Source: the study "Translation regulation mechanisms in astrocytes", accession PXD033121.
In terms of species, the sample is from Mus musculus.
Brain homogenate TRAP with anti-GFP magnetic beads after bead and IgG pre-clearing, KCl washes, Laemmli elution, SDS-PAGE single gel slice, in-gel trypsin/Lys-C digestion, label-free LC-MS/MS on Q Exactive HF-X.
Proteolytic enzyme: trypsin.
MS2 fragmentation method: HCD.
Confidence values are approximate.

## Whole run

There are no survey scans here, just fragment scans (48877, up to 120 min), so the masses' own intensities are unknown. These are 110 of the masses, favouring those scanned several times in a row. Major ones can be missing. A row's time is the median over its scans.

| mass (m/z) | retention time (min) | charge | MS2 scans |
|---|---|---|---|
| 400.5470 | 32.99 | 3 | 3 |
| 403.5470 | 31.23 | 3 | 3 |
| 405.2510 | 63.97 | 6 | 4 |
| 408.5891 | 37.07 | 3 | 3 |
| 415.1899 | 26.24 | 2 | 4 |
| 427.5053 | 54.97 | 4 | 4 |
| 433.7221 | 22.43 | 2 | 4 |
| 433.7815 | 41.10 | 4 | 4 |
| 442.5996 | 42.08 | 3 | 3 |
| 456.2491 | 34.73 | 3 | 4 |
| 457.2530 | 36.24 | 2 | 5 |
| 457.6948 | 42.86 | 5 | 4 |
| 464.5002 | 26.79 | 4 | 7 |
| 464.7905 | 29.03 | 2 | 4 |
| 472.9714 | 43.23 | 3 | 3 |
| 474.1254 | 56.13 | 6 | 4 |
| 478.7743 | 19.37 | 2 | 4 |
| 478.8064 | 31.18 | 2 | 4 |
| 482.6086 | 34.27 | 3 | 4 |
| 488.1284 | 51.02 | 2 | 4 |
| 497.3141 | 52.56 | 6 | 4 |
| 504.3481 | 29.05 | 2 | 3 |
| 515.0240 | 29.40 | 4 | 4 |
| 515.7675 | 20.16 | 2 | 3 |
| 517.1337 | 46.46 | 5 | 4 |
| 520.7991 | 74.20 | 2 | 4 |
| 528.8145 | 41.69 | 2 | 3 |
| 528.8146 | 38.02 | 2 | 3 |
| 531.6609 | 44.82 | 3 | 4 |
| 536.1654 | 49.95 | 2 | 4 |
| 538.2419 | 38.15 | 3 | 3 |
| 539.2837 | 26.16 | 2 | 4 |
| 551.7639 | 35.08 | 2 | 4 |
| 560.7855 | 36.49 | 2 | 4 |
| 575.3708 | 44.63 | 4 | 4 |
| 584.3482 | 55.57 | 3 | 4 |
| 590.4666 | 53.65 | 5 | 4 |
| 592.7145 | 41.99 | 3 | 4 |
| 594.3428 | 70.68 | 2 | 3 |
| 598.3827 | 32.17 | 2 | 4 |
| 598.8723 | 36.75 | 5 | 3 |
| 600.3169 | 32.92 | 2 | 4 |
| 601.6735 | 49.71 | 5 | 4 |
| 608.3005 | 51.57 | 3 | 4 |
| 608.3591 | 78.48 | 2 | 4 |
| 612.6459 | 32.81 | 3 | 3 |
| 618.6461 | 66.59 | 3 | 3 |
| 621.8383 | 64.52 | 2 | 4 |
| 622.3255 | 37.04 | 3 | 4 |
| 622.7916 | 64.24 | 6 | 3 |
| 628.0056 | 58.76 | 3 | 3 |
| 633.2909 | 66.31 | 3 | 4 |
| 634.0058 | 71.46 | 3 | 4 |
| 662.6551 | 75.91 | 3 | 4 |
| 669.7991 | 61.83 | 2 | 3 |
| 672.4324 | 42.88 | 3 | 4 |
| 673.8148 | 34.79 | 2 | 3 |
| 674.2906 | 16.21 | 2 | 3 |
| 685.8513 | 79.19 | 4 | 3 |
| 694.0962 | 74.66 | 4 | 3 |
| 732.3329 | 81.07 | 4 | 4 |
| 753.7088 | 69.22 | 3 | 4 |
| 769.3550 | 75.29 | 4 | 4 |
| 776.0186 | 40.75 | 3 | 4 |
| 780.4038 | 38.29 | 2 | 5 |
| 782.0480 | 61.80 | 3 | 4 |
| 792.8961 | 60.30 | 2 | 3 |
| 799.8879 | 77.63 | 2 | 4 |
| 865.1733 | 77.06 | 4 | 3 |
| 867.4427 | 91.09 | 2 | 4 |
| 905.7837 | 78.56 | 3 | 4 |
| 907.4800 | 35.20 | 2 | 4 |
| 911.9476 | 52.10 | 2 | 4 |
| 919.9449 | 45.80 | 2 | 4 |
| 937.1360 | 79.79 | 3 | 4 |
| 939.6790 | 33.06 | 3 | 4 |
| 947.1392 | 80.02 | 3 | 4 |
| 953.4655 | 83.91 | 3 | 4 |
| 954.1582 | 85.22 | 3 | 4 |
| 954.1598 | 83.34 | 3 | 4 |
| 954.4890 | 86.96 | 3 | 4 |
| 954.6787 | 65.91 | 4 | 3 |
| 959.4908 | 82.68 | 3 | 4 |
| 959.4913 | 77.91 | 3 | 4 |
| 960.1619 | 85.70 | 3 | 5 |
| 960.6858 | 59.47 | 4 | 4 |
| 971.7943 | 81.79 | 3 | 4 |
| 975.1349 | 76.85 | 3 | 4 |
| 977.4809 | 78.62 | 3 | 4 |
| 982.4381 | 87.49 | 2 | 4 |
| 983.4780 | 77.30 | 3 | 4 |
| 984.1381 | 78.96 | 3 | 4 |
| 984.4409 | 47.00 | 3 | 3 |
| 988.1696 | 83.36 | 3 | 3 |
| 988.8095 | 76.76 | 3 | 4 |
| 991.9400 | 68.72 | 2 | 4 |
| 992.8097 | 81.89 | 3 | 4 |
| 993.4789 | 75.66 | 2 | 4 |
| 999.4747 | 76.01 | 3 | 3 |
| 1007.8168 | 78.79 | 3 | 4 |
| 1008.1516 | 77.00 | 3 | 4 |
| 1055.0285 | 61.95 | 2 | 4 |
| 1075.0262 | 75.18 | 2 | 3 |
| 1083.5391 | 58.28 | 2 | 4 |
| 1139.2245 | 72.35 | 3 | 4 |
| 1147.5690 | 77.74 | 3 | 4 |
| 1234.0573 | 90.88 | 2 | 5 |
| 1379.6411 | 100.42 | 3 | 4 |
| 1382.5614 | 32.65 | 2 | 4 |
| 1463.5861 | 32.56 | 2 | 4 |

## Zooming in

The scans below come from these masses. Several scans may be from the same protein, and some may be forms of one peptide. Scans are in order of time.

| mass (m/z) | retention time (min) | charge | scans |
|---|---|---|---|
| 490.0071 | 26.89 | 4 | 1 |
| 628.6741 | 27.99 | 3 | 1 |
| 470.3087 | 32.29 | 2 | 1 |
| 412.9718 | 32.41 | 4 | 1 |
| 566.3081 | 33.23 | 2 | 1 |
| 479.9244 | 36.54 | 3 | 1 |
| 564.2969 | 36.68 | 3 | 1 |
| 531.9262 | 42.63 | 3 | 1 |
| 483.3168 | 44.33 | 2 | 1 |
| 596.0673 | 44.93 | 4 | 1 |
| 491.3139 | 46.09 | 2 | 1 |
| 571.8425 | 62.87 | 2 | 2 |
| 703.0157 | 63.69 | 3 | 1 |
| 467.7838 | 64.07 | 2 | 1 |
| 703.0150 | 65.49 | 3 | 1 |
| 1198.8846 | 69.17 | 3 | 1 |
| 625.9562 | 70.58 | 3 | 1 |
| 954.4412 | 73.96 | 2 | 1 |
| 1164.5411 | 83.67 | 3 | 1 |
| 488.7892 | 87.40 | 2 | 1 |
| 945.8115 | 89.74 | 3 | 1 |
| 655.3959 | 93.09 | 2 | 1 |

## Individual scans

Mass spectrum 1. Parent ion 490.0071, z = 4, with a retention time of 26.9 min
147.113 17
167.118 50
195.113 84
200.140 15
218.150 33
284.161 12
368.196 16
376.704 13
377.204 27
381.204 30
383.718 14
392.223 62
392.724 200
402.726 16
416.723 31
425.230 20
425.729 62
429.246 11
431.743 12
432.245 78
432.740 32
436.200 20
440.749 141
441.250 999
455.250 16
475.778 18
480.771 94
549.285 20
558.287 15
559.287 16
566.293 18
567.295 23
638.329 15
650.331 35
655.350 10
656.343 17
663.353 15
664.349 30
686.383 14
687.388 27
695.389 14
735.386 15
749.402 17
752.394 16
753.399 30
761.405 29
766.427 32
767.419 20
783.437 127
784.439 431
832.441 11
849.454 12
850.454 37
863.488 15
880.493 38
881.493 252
Annotation: nothing assigned
Top candidate: no reliable match

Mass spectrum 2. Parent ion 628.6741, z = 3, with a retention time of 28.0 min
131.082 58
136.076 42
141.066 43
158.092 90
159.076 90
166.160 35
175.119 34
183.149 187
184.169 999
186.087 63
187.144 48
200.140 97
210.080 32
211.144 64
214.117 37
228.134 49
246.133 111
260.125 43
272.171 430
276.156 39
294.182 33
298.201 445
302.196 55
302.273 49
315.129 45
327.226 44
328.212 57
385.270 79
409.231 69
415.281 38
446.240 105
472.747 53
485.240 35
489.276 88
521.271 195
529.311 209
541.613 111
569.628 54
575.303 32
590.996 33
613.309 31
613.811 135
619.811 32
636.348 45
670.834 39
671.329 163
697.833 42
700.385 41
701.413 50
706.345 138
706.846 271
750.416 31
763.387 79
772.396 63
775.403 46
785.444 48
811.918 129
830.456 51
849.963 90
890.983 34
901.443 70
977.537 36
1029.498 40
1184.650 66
Annotation: 276.16: y2 | 701.41: y7 | 830.46: y8 | 1184.65: y11 | 636.35: y12^2+ | 700.39: y13^2+ | 785.44: y15^2+ | 849.96: y16^2+ | 186.09: b2 | 315.13: b3 | 485.24: b5 | 158.09: a2
Top candidate: NAEAVKSPEKEGVLGVEK
Probability: 0.90
Protein: AP-3 complex subunit delta-1 (Ap3d1, O54774)

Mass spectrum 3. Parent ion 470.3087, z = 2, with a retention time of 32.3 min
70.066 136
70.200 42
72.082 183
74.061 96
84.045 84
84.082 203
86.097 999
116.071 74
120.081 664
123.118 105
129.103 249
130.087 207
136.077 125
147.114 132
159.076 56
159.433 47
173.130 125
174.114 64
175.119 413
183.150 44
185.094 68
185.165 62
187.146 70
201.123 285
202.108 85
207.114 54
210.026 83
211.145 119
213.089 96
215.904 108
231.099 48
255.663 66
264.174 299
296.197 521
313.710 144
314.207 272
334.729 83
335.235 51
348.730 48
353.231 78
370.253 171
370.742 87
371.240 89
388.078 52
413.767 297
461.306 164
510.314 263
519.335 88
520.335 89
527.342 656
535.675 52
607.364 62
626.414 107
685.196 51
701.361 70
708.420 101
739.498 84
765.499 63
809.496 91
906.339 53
Annotation: 175.12: y1 | 527.34: y4 | 264.17: y4^2+ | 626.41: y5 | 313.71: y5^2+ | 739.50: y6 | 370.25: y6^2+ | 413.77: y7^2+ | 201.12: b2 | 314.21: b3 | 765.50: b7 | 510.31: y4-NH3 | 255.66: y4-NH3^2+ | 809.50: y7-NH3 | 296.20: b3-H2O | 173.13: a2 | 461.31: prec-H2O^2+ | 353.23: int(PVR) | 70.07: Imm-P | 72.08: Imm-V | 86.10: Imm-L/I
Top candidate: LSIVPVRR
Probability: 0.95
Protein: Small ribosomal subunit protein uS5 (Rps2, P25444)

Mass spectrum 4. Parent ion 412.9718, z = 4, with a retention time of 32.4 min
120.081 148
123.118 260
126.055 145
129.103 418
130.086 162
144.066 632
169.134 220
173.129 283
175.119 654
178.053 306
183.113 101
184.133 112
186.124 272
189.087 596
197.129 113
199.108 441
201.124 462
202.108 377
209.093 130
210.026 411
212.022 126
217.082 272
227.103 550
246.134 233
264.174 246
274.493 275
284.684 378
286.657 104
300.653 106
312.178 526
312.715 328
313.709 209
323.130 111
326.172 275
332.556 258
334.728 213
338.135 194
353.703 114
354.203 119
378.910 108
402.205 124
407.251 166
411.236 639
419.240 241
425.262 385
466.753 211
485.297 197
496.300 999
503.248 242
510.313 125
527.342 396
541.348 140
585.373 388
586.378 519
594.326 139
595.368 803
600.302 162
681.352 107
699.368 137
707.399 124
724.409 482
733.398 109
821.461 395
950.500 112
Annotation: 175.12: y1 | 312.18: y2 | 425.26: y3 | 496.30: y4 | 595.37: y5 | 724.41: y6 | 821.46: y7 | 411.24: y7^2+ | 274.49: y7^3+ | 950.50: y8 | 217.08: b2 | 503.25: b5 | 600.30: b6 | 300.65: b6^2+ | 699.37: b7 | 353.70: y6-H2O^2+ | 466.75: y8-H2O^2+ | 681.35: b7-H2O | 189.09: a2 | 169.13: int(PV-CO) | 186.12: int(GK) | 197.13: int(PV) | 199.11: int(TP) | 209.09: int(EP-H2O) | 227.10: int(EP) | 326.17: int(PVE)
Top candidate: DTGKTPVEPEVAIHR
Probability: 0.99
Protein: Small ribosomal subunit protein uS10 (Rps20, P60867)
Probable second peptide in the scan: RLHVSNIPFR/3 at m/z 413.57, with 407.25: b3 | 419.24: y3 | 707.40: b6 | 733.40: y6

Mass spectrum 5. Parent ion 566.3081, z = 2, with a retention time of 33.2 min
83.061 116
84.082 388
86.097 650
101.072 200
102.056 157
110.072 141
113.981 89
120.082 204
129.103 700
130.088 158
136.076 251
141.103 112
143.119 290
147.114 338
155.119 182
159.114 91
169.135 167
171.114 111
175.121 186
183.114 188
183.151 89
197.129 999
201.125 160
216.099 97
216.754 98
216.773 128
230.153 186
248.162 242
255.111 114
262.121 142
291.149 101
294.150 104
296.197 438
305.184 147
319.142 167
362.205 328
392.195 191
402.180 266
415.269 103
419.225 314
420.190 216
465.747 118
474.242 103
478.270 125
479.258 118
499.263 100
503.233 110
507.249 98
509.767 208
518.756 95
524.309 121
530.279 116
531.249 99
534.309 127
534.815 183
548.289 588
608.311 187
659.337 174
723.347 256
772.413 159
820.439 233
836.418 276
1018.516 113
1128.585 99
Annotation: nothing assigned
Top candidate: no peptide assigned

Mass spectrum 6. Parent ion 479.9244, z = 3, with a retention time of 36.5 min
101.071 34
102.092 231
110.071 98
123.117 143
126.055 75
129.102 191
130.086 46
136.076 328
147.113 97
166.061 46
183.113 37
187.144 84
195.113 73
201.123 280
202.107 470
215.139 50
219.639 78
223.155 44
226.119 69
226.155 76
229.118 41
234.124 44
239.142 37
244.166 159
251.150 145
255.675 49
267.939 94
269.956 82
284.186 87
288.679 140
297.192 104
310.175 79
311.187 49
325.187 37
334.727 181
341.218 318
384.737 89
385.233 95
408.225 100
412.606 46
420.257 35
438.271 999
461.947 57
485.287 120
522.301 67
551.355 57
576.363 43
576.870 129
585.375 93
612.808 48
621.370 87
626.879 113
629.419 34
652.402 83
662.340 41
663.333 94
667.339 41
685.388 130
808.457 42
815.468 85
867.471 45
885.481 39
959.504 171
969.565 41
Annotation: 147.11: y1 | 662.34: y5 | 959.50: y8 | 229.12: b2 | 129.10: y1-H2O | 130.09: y1-NH3 | 201.12: a2 | 110.07: Imm-H
Top candidate: DLLHPSLEEEKK
Probability: 0.90
Protein: Small ribosomal subunit protein eS27-like (Rps27l, Q6ZWY3)

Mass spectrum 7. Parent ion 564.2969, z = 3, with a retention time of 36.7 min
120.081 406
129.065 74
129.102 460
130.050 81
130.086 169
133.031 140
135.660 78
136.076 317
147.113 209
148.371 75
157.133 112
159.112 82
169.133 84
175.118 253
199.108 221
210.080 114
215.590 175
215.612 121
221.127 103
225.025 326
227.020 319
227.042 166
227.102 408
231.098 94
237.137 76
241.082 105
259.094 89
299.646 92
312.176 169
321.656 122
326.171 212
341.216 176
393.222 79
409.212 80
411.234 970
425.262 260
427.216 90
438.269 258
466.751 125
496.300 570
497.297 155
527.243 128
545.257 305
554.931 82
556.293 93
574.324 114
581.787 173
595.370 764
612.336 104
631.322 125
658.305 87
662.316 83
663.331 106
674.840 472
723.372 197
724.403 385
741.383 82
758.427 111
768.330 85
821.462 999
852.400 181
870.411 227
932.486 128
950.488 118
Against scan 4, the neutral mass is about 42.01 Da heavier. Shared peaks include scan 4's y2, y3, y4, y5, y6, y7, y7^2+ and y8. Moved by the same mass, divided by the ion's charge: that scan's b2 to 259.09, b5 to 545.26, b6^2+ to 321.66, b7 to 741.38.
Annotation: 175.12: y1 | 312.18: y2 | 425.26: y3 | 496.30: y4 | 595.37: y5 | 724.40: y6 | 821.46: y7 | 411.23: y7^2+ | 950.49: y8 | 259.09: b2 | 545.26: b5 | 321.66: b6^2+ | 741.38: b7 | 870.41: b8 | 932.49: y8-H2O | 466.75: y8-H2O^2+ | 758.43: y14-H2O^2+ | 241.08: b2-H2O | 527.24: b5-H2O | 723.37: b7-H2O | 852.40: b8-H2O | 130.05: a1 | 231.10: a2 | 199.11: int(TP) | 227.10: int(EP) | 326.17: int(PVE) | 427.22: int(TPVE)
Top candidate: (ac)-DTGKTPVEPEVAIHR
Probability: 0.85
Protein: Small ribosomal subunit protein uS10 (Rps20, P60867)

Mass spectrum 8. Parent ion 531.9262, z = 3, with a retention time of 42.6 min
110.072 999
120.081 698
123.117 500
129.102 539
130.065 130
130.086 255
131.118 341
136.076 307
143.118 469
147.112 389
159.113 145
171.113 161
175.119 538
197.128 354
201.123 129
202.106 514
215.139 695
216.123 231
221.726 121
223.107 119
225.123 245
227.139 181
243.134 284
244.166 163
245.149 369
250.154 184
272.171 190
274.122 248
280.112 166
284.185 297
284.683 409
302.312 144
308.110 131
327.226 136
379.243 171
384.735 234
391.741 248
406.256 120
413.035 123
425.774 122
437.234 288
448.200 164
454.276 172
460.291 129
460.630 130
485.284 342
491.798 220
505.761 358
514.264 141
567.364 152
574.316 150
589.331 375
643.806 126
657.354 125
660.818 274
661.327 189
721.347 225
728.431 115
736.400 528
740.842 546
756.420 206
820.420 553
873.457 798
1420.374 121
Annotation: 175.12: y1 | 589.33: y5 | 736.40: y6 | 873.46: y7 | 437.23: y7^2+ | 505.76: y8^2+ | 740.84: y11^2+ | 274.12: b2 | 448.20: int(FYH) | 110.07: Imm-H | 120.08: Imm-F | 136.08: Imm-Y
Top candidate: IC(cam)FYHHFSVVER
Probability: 0.99
Protein: AP-3 complex subunit delta-1 (Ap3d1, O54774)

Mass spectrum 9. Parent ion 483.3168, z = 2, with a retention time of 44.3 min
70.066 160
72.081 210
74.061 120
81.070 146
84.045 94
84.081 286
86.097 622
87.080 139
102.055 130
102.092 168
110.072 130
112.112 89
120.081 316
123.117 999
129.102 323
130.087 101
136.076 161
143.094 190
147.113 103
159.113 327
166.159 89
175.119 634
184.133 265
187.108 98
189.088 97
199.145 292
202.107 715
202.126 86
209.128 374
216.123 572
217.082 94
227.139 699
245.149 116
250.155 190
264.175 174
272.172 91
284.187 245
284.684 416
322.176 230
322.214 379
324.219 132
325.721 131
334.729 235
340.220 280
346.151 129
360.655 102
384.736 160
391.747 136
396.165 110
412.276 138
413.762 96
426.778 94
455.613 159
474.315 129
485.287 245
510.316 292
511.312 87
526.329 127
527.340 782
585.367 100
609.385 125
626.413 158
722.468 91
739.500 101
Relative to scan 3, the neutral mass is about 26.02 Da heavier. The peaks in common include that scan's y1, y4, y4^2+, y5, y6 and y7^2+. Moved by the same mass: that scan's b2 to 227.14, b3 to 340.22.
Annotation: 175.12: y1 | 527.34: y4 | 264.18: y4^2+ | 626.41: y5 | 739.50: y6 | 413.76: y7^2+ | 227.14: b2 | 340.22: b3 | 412.28: y3-H2O | 510.32: y4-NH3 | 609.39: y5-NH3 | 722.47: y6-NH3 | 209.13: b2-H2O | 322.21: b3-H2O | 112.11: a1 | 199.15: a2 | 474.32: prec-H2O^2+ | 70.07: Imm-P | 72.08: Imm-V | 86.10: Imm-L/I
Top candidate: (+26)-LSIVPVRR
Probability: 0.90
Protein: Small ribosomal subunit protein uS5 (Rps2, P25444)

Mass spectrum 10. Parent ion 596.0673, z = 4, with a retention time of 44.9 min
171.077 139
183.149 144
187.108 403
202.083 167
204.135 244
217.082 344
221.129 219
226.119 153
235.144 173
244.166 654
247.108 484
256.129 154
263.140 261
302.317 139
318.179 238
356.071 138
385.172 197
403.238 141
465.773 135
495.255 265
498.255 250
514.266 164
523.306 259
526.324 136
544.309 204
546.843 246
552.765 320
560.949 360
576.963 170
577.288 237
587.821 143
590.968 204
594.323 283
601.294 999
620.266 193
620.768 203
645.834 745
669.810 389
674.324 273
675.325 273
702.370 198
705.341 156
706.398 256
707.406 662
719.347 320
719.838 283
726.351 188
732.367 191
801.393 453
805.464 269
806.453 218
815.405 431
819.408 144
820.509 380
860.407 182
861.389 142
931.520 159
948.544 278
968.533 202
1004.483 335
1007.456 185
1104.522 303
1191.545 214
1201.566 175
Annotation: 1007.46: y8 | 1104.52: y9 | 552.77: y9^2+ | 1201.57: y10 | 601.29: y10^2+ | 706.40: b7 | 805.46: b8 | 403.24: b8^2+ | 968.53: b9
Top candidate: GPVRAPQVYVLPPPAEEM(ox)TK(cm)K
Probability: 0.30
Alternatives: GPVRAPQVYVLPPPAEEM(ox)TKK(cm) (confidence 0.05)
Same sequence; the site is what is uncertain.
Protein: Ig-like domain-containing protein (Q9D8L4), if the peptide is right

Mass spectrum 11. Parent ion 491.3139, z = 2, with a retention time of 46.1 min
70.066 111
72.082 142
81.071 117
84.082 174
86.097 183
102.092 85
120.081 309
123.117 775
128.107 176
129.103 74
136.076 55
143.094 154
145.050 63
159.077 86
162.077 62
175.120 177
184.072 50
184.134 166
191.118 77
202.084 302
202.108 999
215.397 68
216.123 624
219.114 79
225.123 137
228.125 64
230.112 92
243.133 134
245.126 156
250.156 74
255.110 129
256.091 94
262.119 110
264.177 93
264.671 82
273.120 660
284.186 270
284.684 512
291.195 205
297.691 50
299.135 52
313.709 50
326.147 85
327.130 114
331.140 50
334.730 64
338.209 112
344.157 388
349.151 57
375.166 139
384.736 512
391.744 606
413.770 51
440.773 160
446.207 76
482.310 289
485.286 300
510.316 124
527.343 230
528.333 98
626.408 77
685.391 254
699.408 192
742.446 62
Compared with scan 3, the neutral mass is about 42.01 Da heavier. The peaks in common include that scan's y1, y4, y4^2+, y5, y5^2+ and y7^2+. Shifted by that mass: that scan's b2 to 243.13.
Annotation: 175.12: y1 | 527.34: y4 | 264.18: y4^2+ | 626.41: y5 | 313.71: y5^2+ | 413.77: y7^2+ | 243.13: b2 | 510.32: y4-NH3 | 225.12: b2-H2O | 338.21: b3-H2O | 128.11: a1 | 482.31: prec-H2O^2+ | 70.07: Imm-P | 72.08: Imm-V | 86.10: Imm-L/I
Top candidate: (ac)-LSIVPVRR
Probability: 0.65
Protein: Small ribosomal subunit protein uS5 (Rps2, P25444), if the peptide is right

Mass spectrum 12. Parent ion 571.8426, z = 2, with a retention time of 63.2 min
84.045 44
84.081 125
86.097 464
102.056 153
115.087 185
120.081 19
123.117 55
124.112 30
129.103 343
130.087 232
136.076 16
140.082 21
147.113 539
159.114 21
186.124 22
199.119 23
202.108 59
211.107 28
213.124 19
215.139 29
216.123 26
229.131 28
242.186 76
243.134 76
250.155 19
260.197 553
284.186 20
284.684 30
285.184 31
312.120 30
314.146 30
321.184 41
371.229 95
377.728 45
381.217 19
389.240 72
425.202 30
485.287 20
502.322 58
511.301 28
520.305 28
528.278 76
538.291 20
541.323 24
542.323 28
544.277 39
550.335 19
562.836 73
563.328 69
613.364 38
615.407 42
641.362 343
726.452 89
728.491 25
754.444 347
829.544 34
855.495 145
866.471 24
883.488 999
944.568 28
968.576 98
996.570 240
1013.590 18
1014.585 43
Annotation: 147.11: y1 | 260.20: y2 | 389.24: y3 | 502.32: y4 | 615.41: y5 | 528.28: b4 | 641.36: b5 | 321.18: b5^2+ | 754.44: b6 | 377.73: b6^2+ | 883.49: b7 | 996.57: b8 | 129.10: y1-H2O | 130.09: y1-NH3 | 242.19: y2-H2O | 371.23: y3-H2O | 866.47: b7-NH3 | 102.06: a1 | 613.36: a5 | 726.45: a6 | 855.50: a7 | 968.58: a8 | 562.84: prec-H2O^2+ | 563.33: prec-NH3^2+ | 215.14: int(LE-CO) | 243.13: int(LE) | 84.05: Imm-E-H2O | 84.08: Imm-K-NH3 | 86.10: Imm-L/I
Top candidate: (ac)-SRLELLELK
Probability: 0.80
Protein: SH3 domain-containing protein 21 (Sh3d21, Q7TSG5), if the peptide is right

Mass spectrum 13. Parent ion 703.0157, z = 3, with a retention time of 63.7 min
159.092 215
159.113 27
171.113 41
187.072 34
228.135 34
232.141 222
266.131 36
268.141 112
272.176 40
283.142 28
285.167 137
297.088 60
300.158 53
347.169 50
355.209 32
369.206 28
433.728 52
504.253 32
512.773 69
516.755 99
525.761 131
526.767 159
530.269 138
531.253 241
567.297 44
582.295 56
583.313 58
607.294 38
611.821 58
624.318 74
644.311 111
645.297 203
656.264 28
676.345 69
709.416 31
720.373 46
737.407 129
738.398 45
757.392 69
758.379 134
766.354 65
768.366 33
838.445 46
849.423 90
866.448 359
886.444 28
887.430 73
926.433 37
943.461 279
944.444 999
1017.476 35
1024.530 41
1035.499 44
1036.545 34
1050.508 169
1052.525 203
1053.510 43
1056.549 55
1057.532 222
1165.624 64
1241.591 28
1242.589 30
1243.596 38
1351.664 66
Annotation: 285.17: b2 | 567.30: b5 | 624.32: b6 | 737.41: b7 | 369.21: b7^2+ | 866.45: b8 | 433.73: b8^2+ | 1052.53: b9 | 526.77: b9^2+ | 1165.62: b10 | 583.31: b10^2+ | 611.82: b11^2+ | 268.14: b2-NH3 | 607.29: b6-NH3 | 720.37: b7-NH3 | 849.42: b8-NH3 | 1035.50: b9-NH3 | 1024.53: a9 | 283.14: int(PGQ) | 300.16: int(GLE) | 159.09: Imm-W
Top candidate: QRPGQGLEWIGAIETSDSY
Probability: 0.85
Protein: B cell antigen receptor (A2N1N0)

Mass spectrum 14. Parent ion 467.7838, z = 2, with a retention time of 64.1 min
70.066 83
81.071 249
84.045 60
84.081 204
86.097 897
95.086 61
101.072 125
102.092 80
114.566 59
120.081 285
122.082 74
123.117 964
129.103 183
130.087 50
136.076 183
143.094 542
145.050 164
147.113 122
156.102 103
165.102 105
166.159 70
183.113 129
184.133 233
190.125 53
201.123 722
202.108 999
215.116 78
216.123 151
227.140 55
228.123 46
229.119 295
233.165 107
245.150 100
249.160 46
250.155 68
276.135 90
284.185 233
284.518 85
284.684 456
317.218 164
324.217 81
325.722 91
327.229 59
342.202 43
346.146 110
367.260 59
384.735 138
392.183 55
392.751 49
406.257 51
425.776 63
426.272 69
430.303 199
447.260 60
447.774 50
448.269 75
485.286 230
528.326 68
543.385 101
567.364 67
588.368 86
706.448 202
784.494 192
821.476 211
Annotation: 147.11: y1 | 317.22: y3 | 430.30: y4 | 543.39: y5 | 706.45: y6 | 821.48: y7 | 229.12: b2 | 392.18: b3 | 129.10: y1-H2O | 130.09: y1-NH3 | 201.12: a2 | 447.26: int(YILG) | 84.08: Imm-K-NH3 | 86.10: Imm-L/I | 136.08: Imm-Y
Top candidate: LDYILGLK
Probability: 0.99
Protein: Small ribosomal subunit protein uS4 (Rps9, Q6ZWN5)

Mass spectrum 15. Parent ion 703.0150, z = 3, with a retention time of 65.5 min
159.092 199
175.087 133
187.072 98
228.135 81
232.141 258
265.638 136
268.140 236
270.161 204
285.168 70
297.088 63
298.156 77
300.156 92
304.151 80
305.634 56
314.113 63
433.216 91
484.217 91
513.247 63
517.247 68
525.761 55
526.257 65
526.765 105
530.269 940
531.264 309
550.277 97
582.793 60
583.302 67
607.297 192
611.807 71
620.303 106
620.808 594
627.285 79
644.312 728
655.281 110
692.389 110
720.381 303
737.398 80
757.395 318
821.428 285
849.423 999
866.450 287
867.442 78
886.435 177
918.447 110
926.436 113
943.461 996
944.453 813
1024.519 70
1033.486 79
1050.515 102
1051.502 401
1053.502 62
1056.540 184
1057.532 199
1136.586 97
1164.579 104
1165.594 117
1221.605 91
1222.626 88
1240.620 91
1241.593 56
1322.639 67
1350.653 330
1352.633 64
Same precursor as scan 13, but 2 min later. Recurring here: scan 13's b2, b7, b8, b9^2+ and b10^2+.
Annotation: 1241.59: y11 | 285.17: b2 | 737.40: b7 | 866.45: b8 | 526.77: b9^2+ | 1165.59: b10 | 583.30: b10^2+ | 1222.63: b11 | 268.14: b2-NH3 | 550.28: b5-NH3 | 607.30: b6-NH3 | 304.15: b6-NH3^2+ | 720.38: b7-NH3 | 849.42: b8-NH3 | 300.16: int(GLE) | 159.09: Imm-W
Top candidate: QRPGQGLEWIGAIETSDSY
Probability: 0.65
Protein: B cell antigen receptor (A2N1N0), if the peptide is right

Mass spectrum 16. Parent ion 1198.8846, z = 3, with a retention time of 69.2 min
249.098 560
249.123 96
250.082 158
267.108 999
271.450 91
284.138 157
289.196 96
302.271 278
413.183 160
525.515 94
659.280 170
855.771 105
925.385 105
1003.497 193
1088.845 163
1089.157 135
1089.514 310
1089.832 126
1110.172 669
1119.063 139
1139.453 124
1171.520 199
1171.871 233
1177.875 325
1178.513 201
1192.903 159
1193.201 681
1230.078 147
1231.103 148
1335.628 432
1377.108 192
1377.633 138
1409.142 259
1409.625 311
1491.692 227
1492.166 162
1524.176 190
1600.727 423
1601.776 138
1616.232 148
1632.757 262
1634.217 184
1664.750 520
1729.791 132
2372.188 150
Annotation: 1003.50: y9 | 1335.63: y22^2+ | 1409.14: y23^2+ | 1616.23: y26^2+ | 1664.75: y27^2+ | 1110.17: y27^3+ | 267.11: b2 | 925.39: b7 | 1632.76: y27-CH4SO^2+ | 249.10: b2-H2O | 1193.20: prec-NH3^3+ | 413.18: int(PWE) | 659.28: int(PWEVM(ox))
Top candidate: EHPWEVM(ox)PDLYFYRDPEEIEKEEQAAAEK
Probability: 0.40
Protein: Small ribosomal subunit protein uS2 (Rpsa, P14206), if the peptide is right

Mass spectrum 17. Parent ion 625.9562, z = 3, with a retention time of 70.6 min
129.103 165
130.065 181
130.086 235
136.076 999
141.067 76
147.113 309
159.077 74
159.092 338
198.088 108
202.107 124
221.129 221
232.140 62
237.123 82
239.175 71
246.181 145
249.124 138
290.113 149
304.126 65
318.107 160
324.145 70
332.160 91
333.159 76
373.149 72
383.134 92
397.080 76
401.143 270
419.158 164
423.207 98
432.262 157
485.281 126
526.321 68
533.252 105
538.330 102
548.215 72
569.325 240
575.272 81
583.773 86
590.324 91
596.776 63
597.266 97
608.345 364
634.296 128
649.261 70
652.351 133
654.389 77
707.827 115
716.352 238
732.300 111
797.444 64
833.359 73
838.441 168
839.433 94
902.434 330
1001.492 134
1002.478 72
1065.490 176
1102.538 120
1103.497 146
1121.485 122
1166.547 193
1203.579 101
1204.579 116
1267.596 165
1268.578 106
Annotation: 147.11: y1 | 246.18: y2 | 432.26: y3 | 569.33: y4 | 716.35: y5 | 902.43: y6 | 1065.49: y7 | 533.25: y7^2+ | 159.08: b2 | 129.10: y1-H2O | 130.09: y1-NH3 | 838.44: y6-CH4SO | 141.07: b2-H2O | 198.09: b3-H2O | 332.16: int(FPS) | 136.08: Imm-Y | 159.09: Imm-W
Top candidate: ASGYTFPSYWM(ox)HWVK
Probability: 0.99
Protein: IgM heavy chain VDJ region (X5J523)

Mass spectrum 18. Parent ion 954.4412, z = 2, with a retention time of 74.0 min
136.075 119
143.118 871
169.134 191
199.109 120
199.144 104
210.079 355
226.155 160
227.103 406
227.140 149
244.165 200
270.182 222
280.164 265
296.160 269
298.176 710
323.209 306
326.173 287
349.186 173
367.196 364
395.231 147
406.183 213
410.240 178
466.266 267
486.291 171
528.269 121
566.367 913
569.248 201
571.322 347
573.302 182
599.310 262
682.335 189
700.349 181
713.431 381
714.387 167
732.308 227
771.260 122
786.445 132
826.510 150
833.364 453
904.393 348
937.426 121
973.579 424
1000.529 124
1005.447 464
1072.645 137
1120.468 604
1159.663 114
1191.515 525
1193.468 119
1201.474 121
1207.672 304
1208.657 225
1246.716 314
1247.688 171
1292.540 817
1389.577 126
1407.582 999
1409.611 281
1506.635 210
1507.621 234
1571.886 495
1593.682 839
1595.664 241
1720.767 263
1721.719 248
Annotation: 406.18: y3 | 569.25: y4 | 732.31: y5 | 833.36: y6 | 904.39: y7 | 1005.45: y8 | 1120.47: y9 | 410.24: b4-H2O | 136.08: Imm-Y
Top candidate: LNSLQTEDTATYYC(cam)AR selected as M+2
Probability: 0.90
Protein: Single chain Fv (Q99NG4)

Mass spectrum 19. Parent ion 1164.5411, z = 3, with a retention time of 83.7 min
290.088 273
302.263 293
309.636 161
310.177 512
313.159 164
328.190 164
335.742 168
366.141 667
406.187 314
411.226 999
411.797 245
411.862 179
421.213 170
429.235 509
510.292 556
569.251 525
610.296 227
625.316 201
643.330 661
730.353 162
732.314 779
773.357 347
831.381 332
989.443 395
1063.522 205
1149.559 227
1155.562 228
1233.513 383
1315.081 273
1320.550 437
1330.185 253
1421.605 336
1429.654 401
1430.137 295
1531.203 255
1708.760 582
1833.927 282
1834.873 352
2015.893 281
Annotation: 406.19: y3 | 569.25: y4 | 732.31: y5 | 831.38: y6 | 989.44: y8 | 1233.51: y10 | 1320.55: y11 | 1421.61: y12 | 1708.76: y15 | 328.19: b3 | 429.24: b4 | 643.33: b6 | 310.18: b3-H2O | 411.23: b4-H2O | 510.29: b5-H2O | 625.32: b6-H2O | 421.21: b8-NH3^2+
Top candidate: (ac)-ATLTVDKSSSTVYM(ox)QLSSLTSEDSAVYYC(cam)AR
Probability: 0.40
Protein: B cell antigen receptor (A2N1N0), if the peptide is right

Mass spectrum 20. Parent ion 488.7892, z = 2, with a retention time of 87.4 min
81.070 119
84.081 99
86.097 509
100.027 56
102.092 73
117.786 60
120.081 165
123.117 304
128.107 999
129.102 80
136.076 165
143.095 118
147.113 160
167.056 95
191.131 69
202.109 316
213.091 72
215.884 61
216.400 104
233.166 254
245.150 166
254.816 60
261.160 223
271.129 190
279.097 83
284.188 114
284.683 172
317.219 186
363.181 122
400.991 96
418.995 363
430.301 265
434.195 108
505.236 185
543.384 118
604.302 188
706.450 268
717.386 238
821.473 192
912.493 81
Compared with scan 14, this peptide measures about 42.01 Da heavier. The peaks in common include that scan's y1, y3, y4, y5, y6 and y7. Shifted by that mass: that scan's b2 to 271.13, b3 to 434.20.
Annotation: 147.11: y1 | 317.22: y3 | 430.30: y4 | 543.38: y5 | 706.45: y6 | 821.47: y7 | 271.13: b2 | 434.20: b3 | 717.39: b6 | 129.10: y1-H2O | 128.11: a1 | 279.10: int(DY) | 84.08: Imm-K-NH3 | 86.10: Imm-L/I | 136.08: Imm-Y
Top candidate: (ac)-LDYILGLK
Probability: 0.85
Protein: Small ribosomal subunit protein uS4 (Rps9, Q6ZWN5)

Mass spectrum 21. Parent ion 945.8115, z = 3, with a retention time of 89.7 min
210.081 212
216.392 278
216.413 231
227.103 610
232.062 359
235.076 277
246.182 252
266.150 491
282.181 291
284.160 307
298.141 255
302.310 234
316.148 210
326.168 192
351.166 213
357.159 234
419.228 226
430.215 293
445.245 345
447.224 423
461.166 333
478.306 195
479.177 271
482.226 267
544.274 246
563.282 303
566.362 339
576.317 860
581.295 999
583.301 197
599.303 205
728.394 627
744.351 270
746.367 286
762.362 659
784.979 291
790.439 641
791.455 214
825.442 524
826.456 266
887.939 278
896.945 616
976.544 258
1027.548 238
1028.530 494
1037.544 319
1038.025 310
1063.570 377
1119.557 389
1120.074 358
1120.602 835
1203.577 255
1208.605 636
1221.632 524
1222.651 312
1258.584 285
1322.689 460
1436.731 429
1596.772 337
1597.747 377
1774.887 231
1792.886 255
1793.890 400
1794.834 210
Annotation: 246.18: y2 | 576.32: y5 | 790.44: y7 | 976.54: y9 | 1063.57: y10 | 1120.60: y11 | 1221.63: y12 | 1322.69: y13 | 1436.73: y15 | 1596.77: y16 | 1792.89: y18 | 896.95: y18^2+ | 1037.54: y21^2+ | 316.15: b3 | 599.30: b6 | 762.36: b7 | 1774.89: y18-H2O | 887.94: y18-H2O^2+ | 1028.53: y21-H2O^2+ | 1203.58: y24-NH3^2+ | 227.10: b2-H2O | 298.14: b3-H2O | 482.23: b5-H2O | 581.30: b6-H2O | 744.35: b7-H2O | 266.15: int(PSV-H2O) | 282.18: int(PLA) | 284.16: int(PSV) | 357.16: int(PVC(cam)) | 445.25: int(YPLA) | 447.22: int(PSVY) | 544.27: int(PSVYP) | 1793.89: y18 isotope
Top candidate: (ac)-TTAPSVYPLAPVC(cam)GGTTGSSVTLGC(cam)LVK
Probability: 0.80
Protein: Ig-like domain-containing protein (Q9D8L4), if the peptide is right

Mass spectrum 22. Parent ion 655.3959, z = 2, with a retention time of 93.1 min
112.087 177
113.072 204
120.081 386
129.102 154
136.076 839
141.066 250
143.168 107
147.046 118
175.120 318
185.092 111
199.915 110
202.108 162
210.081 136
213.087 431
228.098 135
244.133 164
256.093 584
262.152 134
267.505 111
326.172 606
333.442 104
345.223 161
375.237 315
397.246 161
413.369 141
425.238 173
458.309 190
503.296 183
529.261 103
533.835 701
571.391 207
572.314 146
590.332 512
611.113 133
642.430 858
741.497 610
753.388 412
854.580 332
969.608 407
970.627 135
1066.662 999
Annotation: 175.12: y1 | 345.22: y3 | 458.31: y4 | 571.39: y5 | 642.43: y6 | 741.50: y7 | 854.58: y8 | 969.61: y9 | 1066.66: y10 | 533.84: y10^2+ | 185.09: int(PD-CO) | 213.09: int(PD) | 326.17: int(PDL) | 425.24: int(VPDL) | 112.09: Imm-R-NH3
Top candidate: SGVPDLVALLAVR
Probability: 0.99
Protein: PNMA family member 8B (Pnma8b, G3X9N3)

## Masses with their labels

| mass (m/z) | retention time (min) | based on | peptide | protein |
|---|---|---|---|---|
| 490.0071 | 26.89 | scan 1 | not assigned | - |
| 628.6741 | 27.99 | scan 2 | NAEAVKSPEKEGVLGVEK | Ap3d1 |
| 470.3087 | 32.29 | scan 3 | LSIVPVRR | Rps2 |
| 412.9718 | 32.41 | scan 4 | DTGKTPVEPEVAIHR | Rps20 |
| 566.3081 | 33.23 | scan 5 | not assigned | - |
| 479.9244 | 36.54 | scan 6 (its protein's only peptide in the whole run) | DLLHPSLEEEKK | Rps27l (rests on one peptide) |
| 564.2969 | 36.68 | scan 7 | (ac)-DTGKTPVEPEVAIHR | Rps20 |
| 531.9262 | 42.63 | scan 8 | IC(cam)FYHHFSVVER | Ap3d1 |
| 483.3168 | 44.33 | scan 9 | (+26)-LSIVPVRR | Rps2 |
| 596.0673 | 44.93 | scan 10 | GPVRAPQVYVLPPPAEEM(ox)TK(cm)K (only a guess) | Ig-like domain-containing protein (Q9D8L4), if the peptide is right |
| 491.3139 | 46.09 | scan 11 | (ac)-LSIVPVRR (uncertain) | Rps2, if the peptide is right |
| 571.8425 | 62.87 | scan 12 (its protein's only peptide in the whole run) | (ac)-SRLELLELK (uncertain) | Sh3d21, if the peptide is right (rests on one peptide) |
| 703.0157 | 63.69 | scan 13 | QRPGQGLEWIGAIETSDSY | B cell antigen receptor (A2N1N0) |
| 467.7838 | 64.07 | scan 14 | LDYILGLK | Rps9 |
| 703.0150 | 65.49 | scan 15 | QRPGQGLEWIGAIETSDSY (uncertain) | B cell antigen receptor (A2N1N0), if the peptide is right |
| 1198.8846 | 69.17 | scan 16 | EHPWEVM(ox)PDLYFYRDPEEIEKEEQAAAEK (only a guess) | Rpsa, if the peptide is right |
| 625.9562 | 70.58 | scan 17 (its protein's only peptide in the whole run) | ASGYTFPSYWM(ox)HWVK | IgM heavy chain VDJ region (X5J523) (rests on one peptide) |
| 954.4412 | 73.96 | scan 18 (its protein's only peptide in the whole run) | LNSLQTEDTATYYC(cam)AR selected as M+2 | Single chain Fv (Q99NG4) (rests on one peptide) |
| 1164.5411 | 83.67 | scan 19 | (ac)-ATLTVDKSSSTVYM(ox)QLSSLTSEDSAVYYC(cam)AR (only a guess) | B cell antigen receptor (A2N1N0), if the peptide is right |
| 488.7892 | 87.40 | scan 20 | (ac)-LDYILGLK | Rps9 |
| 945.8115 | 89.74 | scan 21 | (ac)-TTAPSVYPLAPVC(cam)GGTTGSSVTLGC(cam)LVK (uncertain) | Ig-like domain-containing protein (Q9D8L4), if the peptide is right |
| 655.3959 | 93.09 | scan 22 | SGVPDLVALLAVR | Pnma8b |

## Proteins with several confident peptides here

- Scans 2 and 8: 2 peptides of AP-3 complex subunit delta-1 (Ap3d1, O54774). These scans cover residues 819-836 and 1134-1145 of its 1199 residues.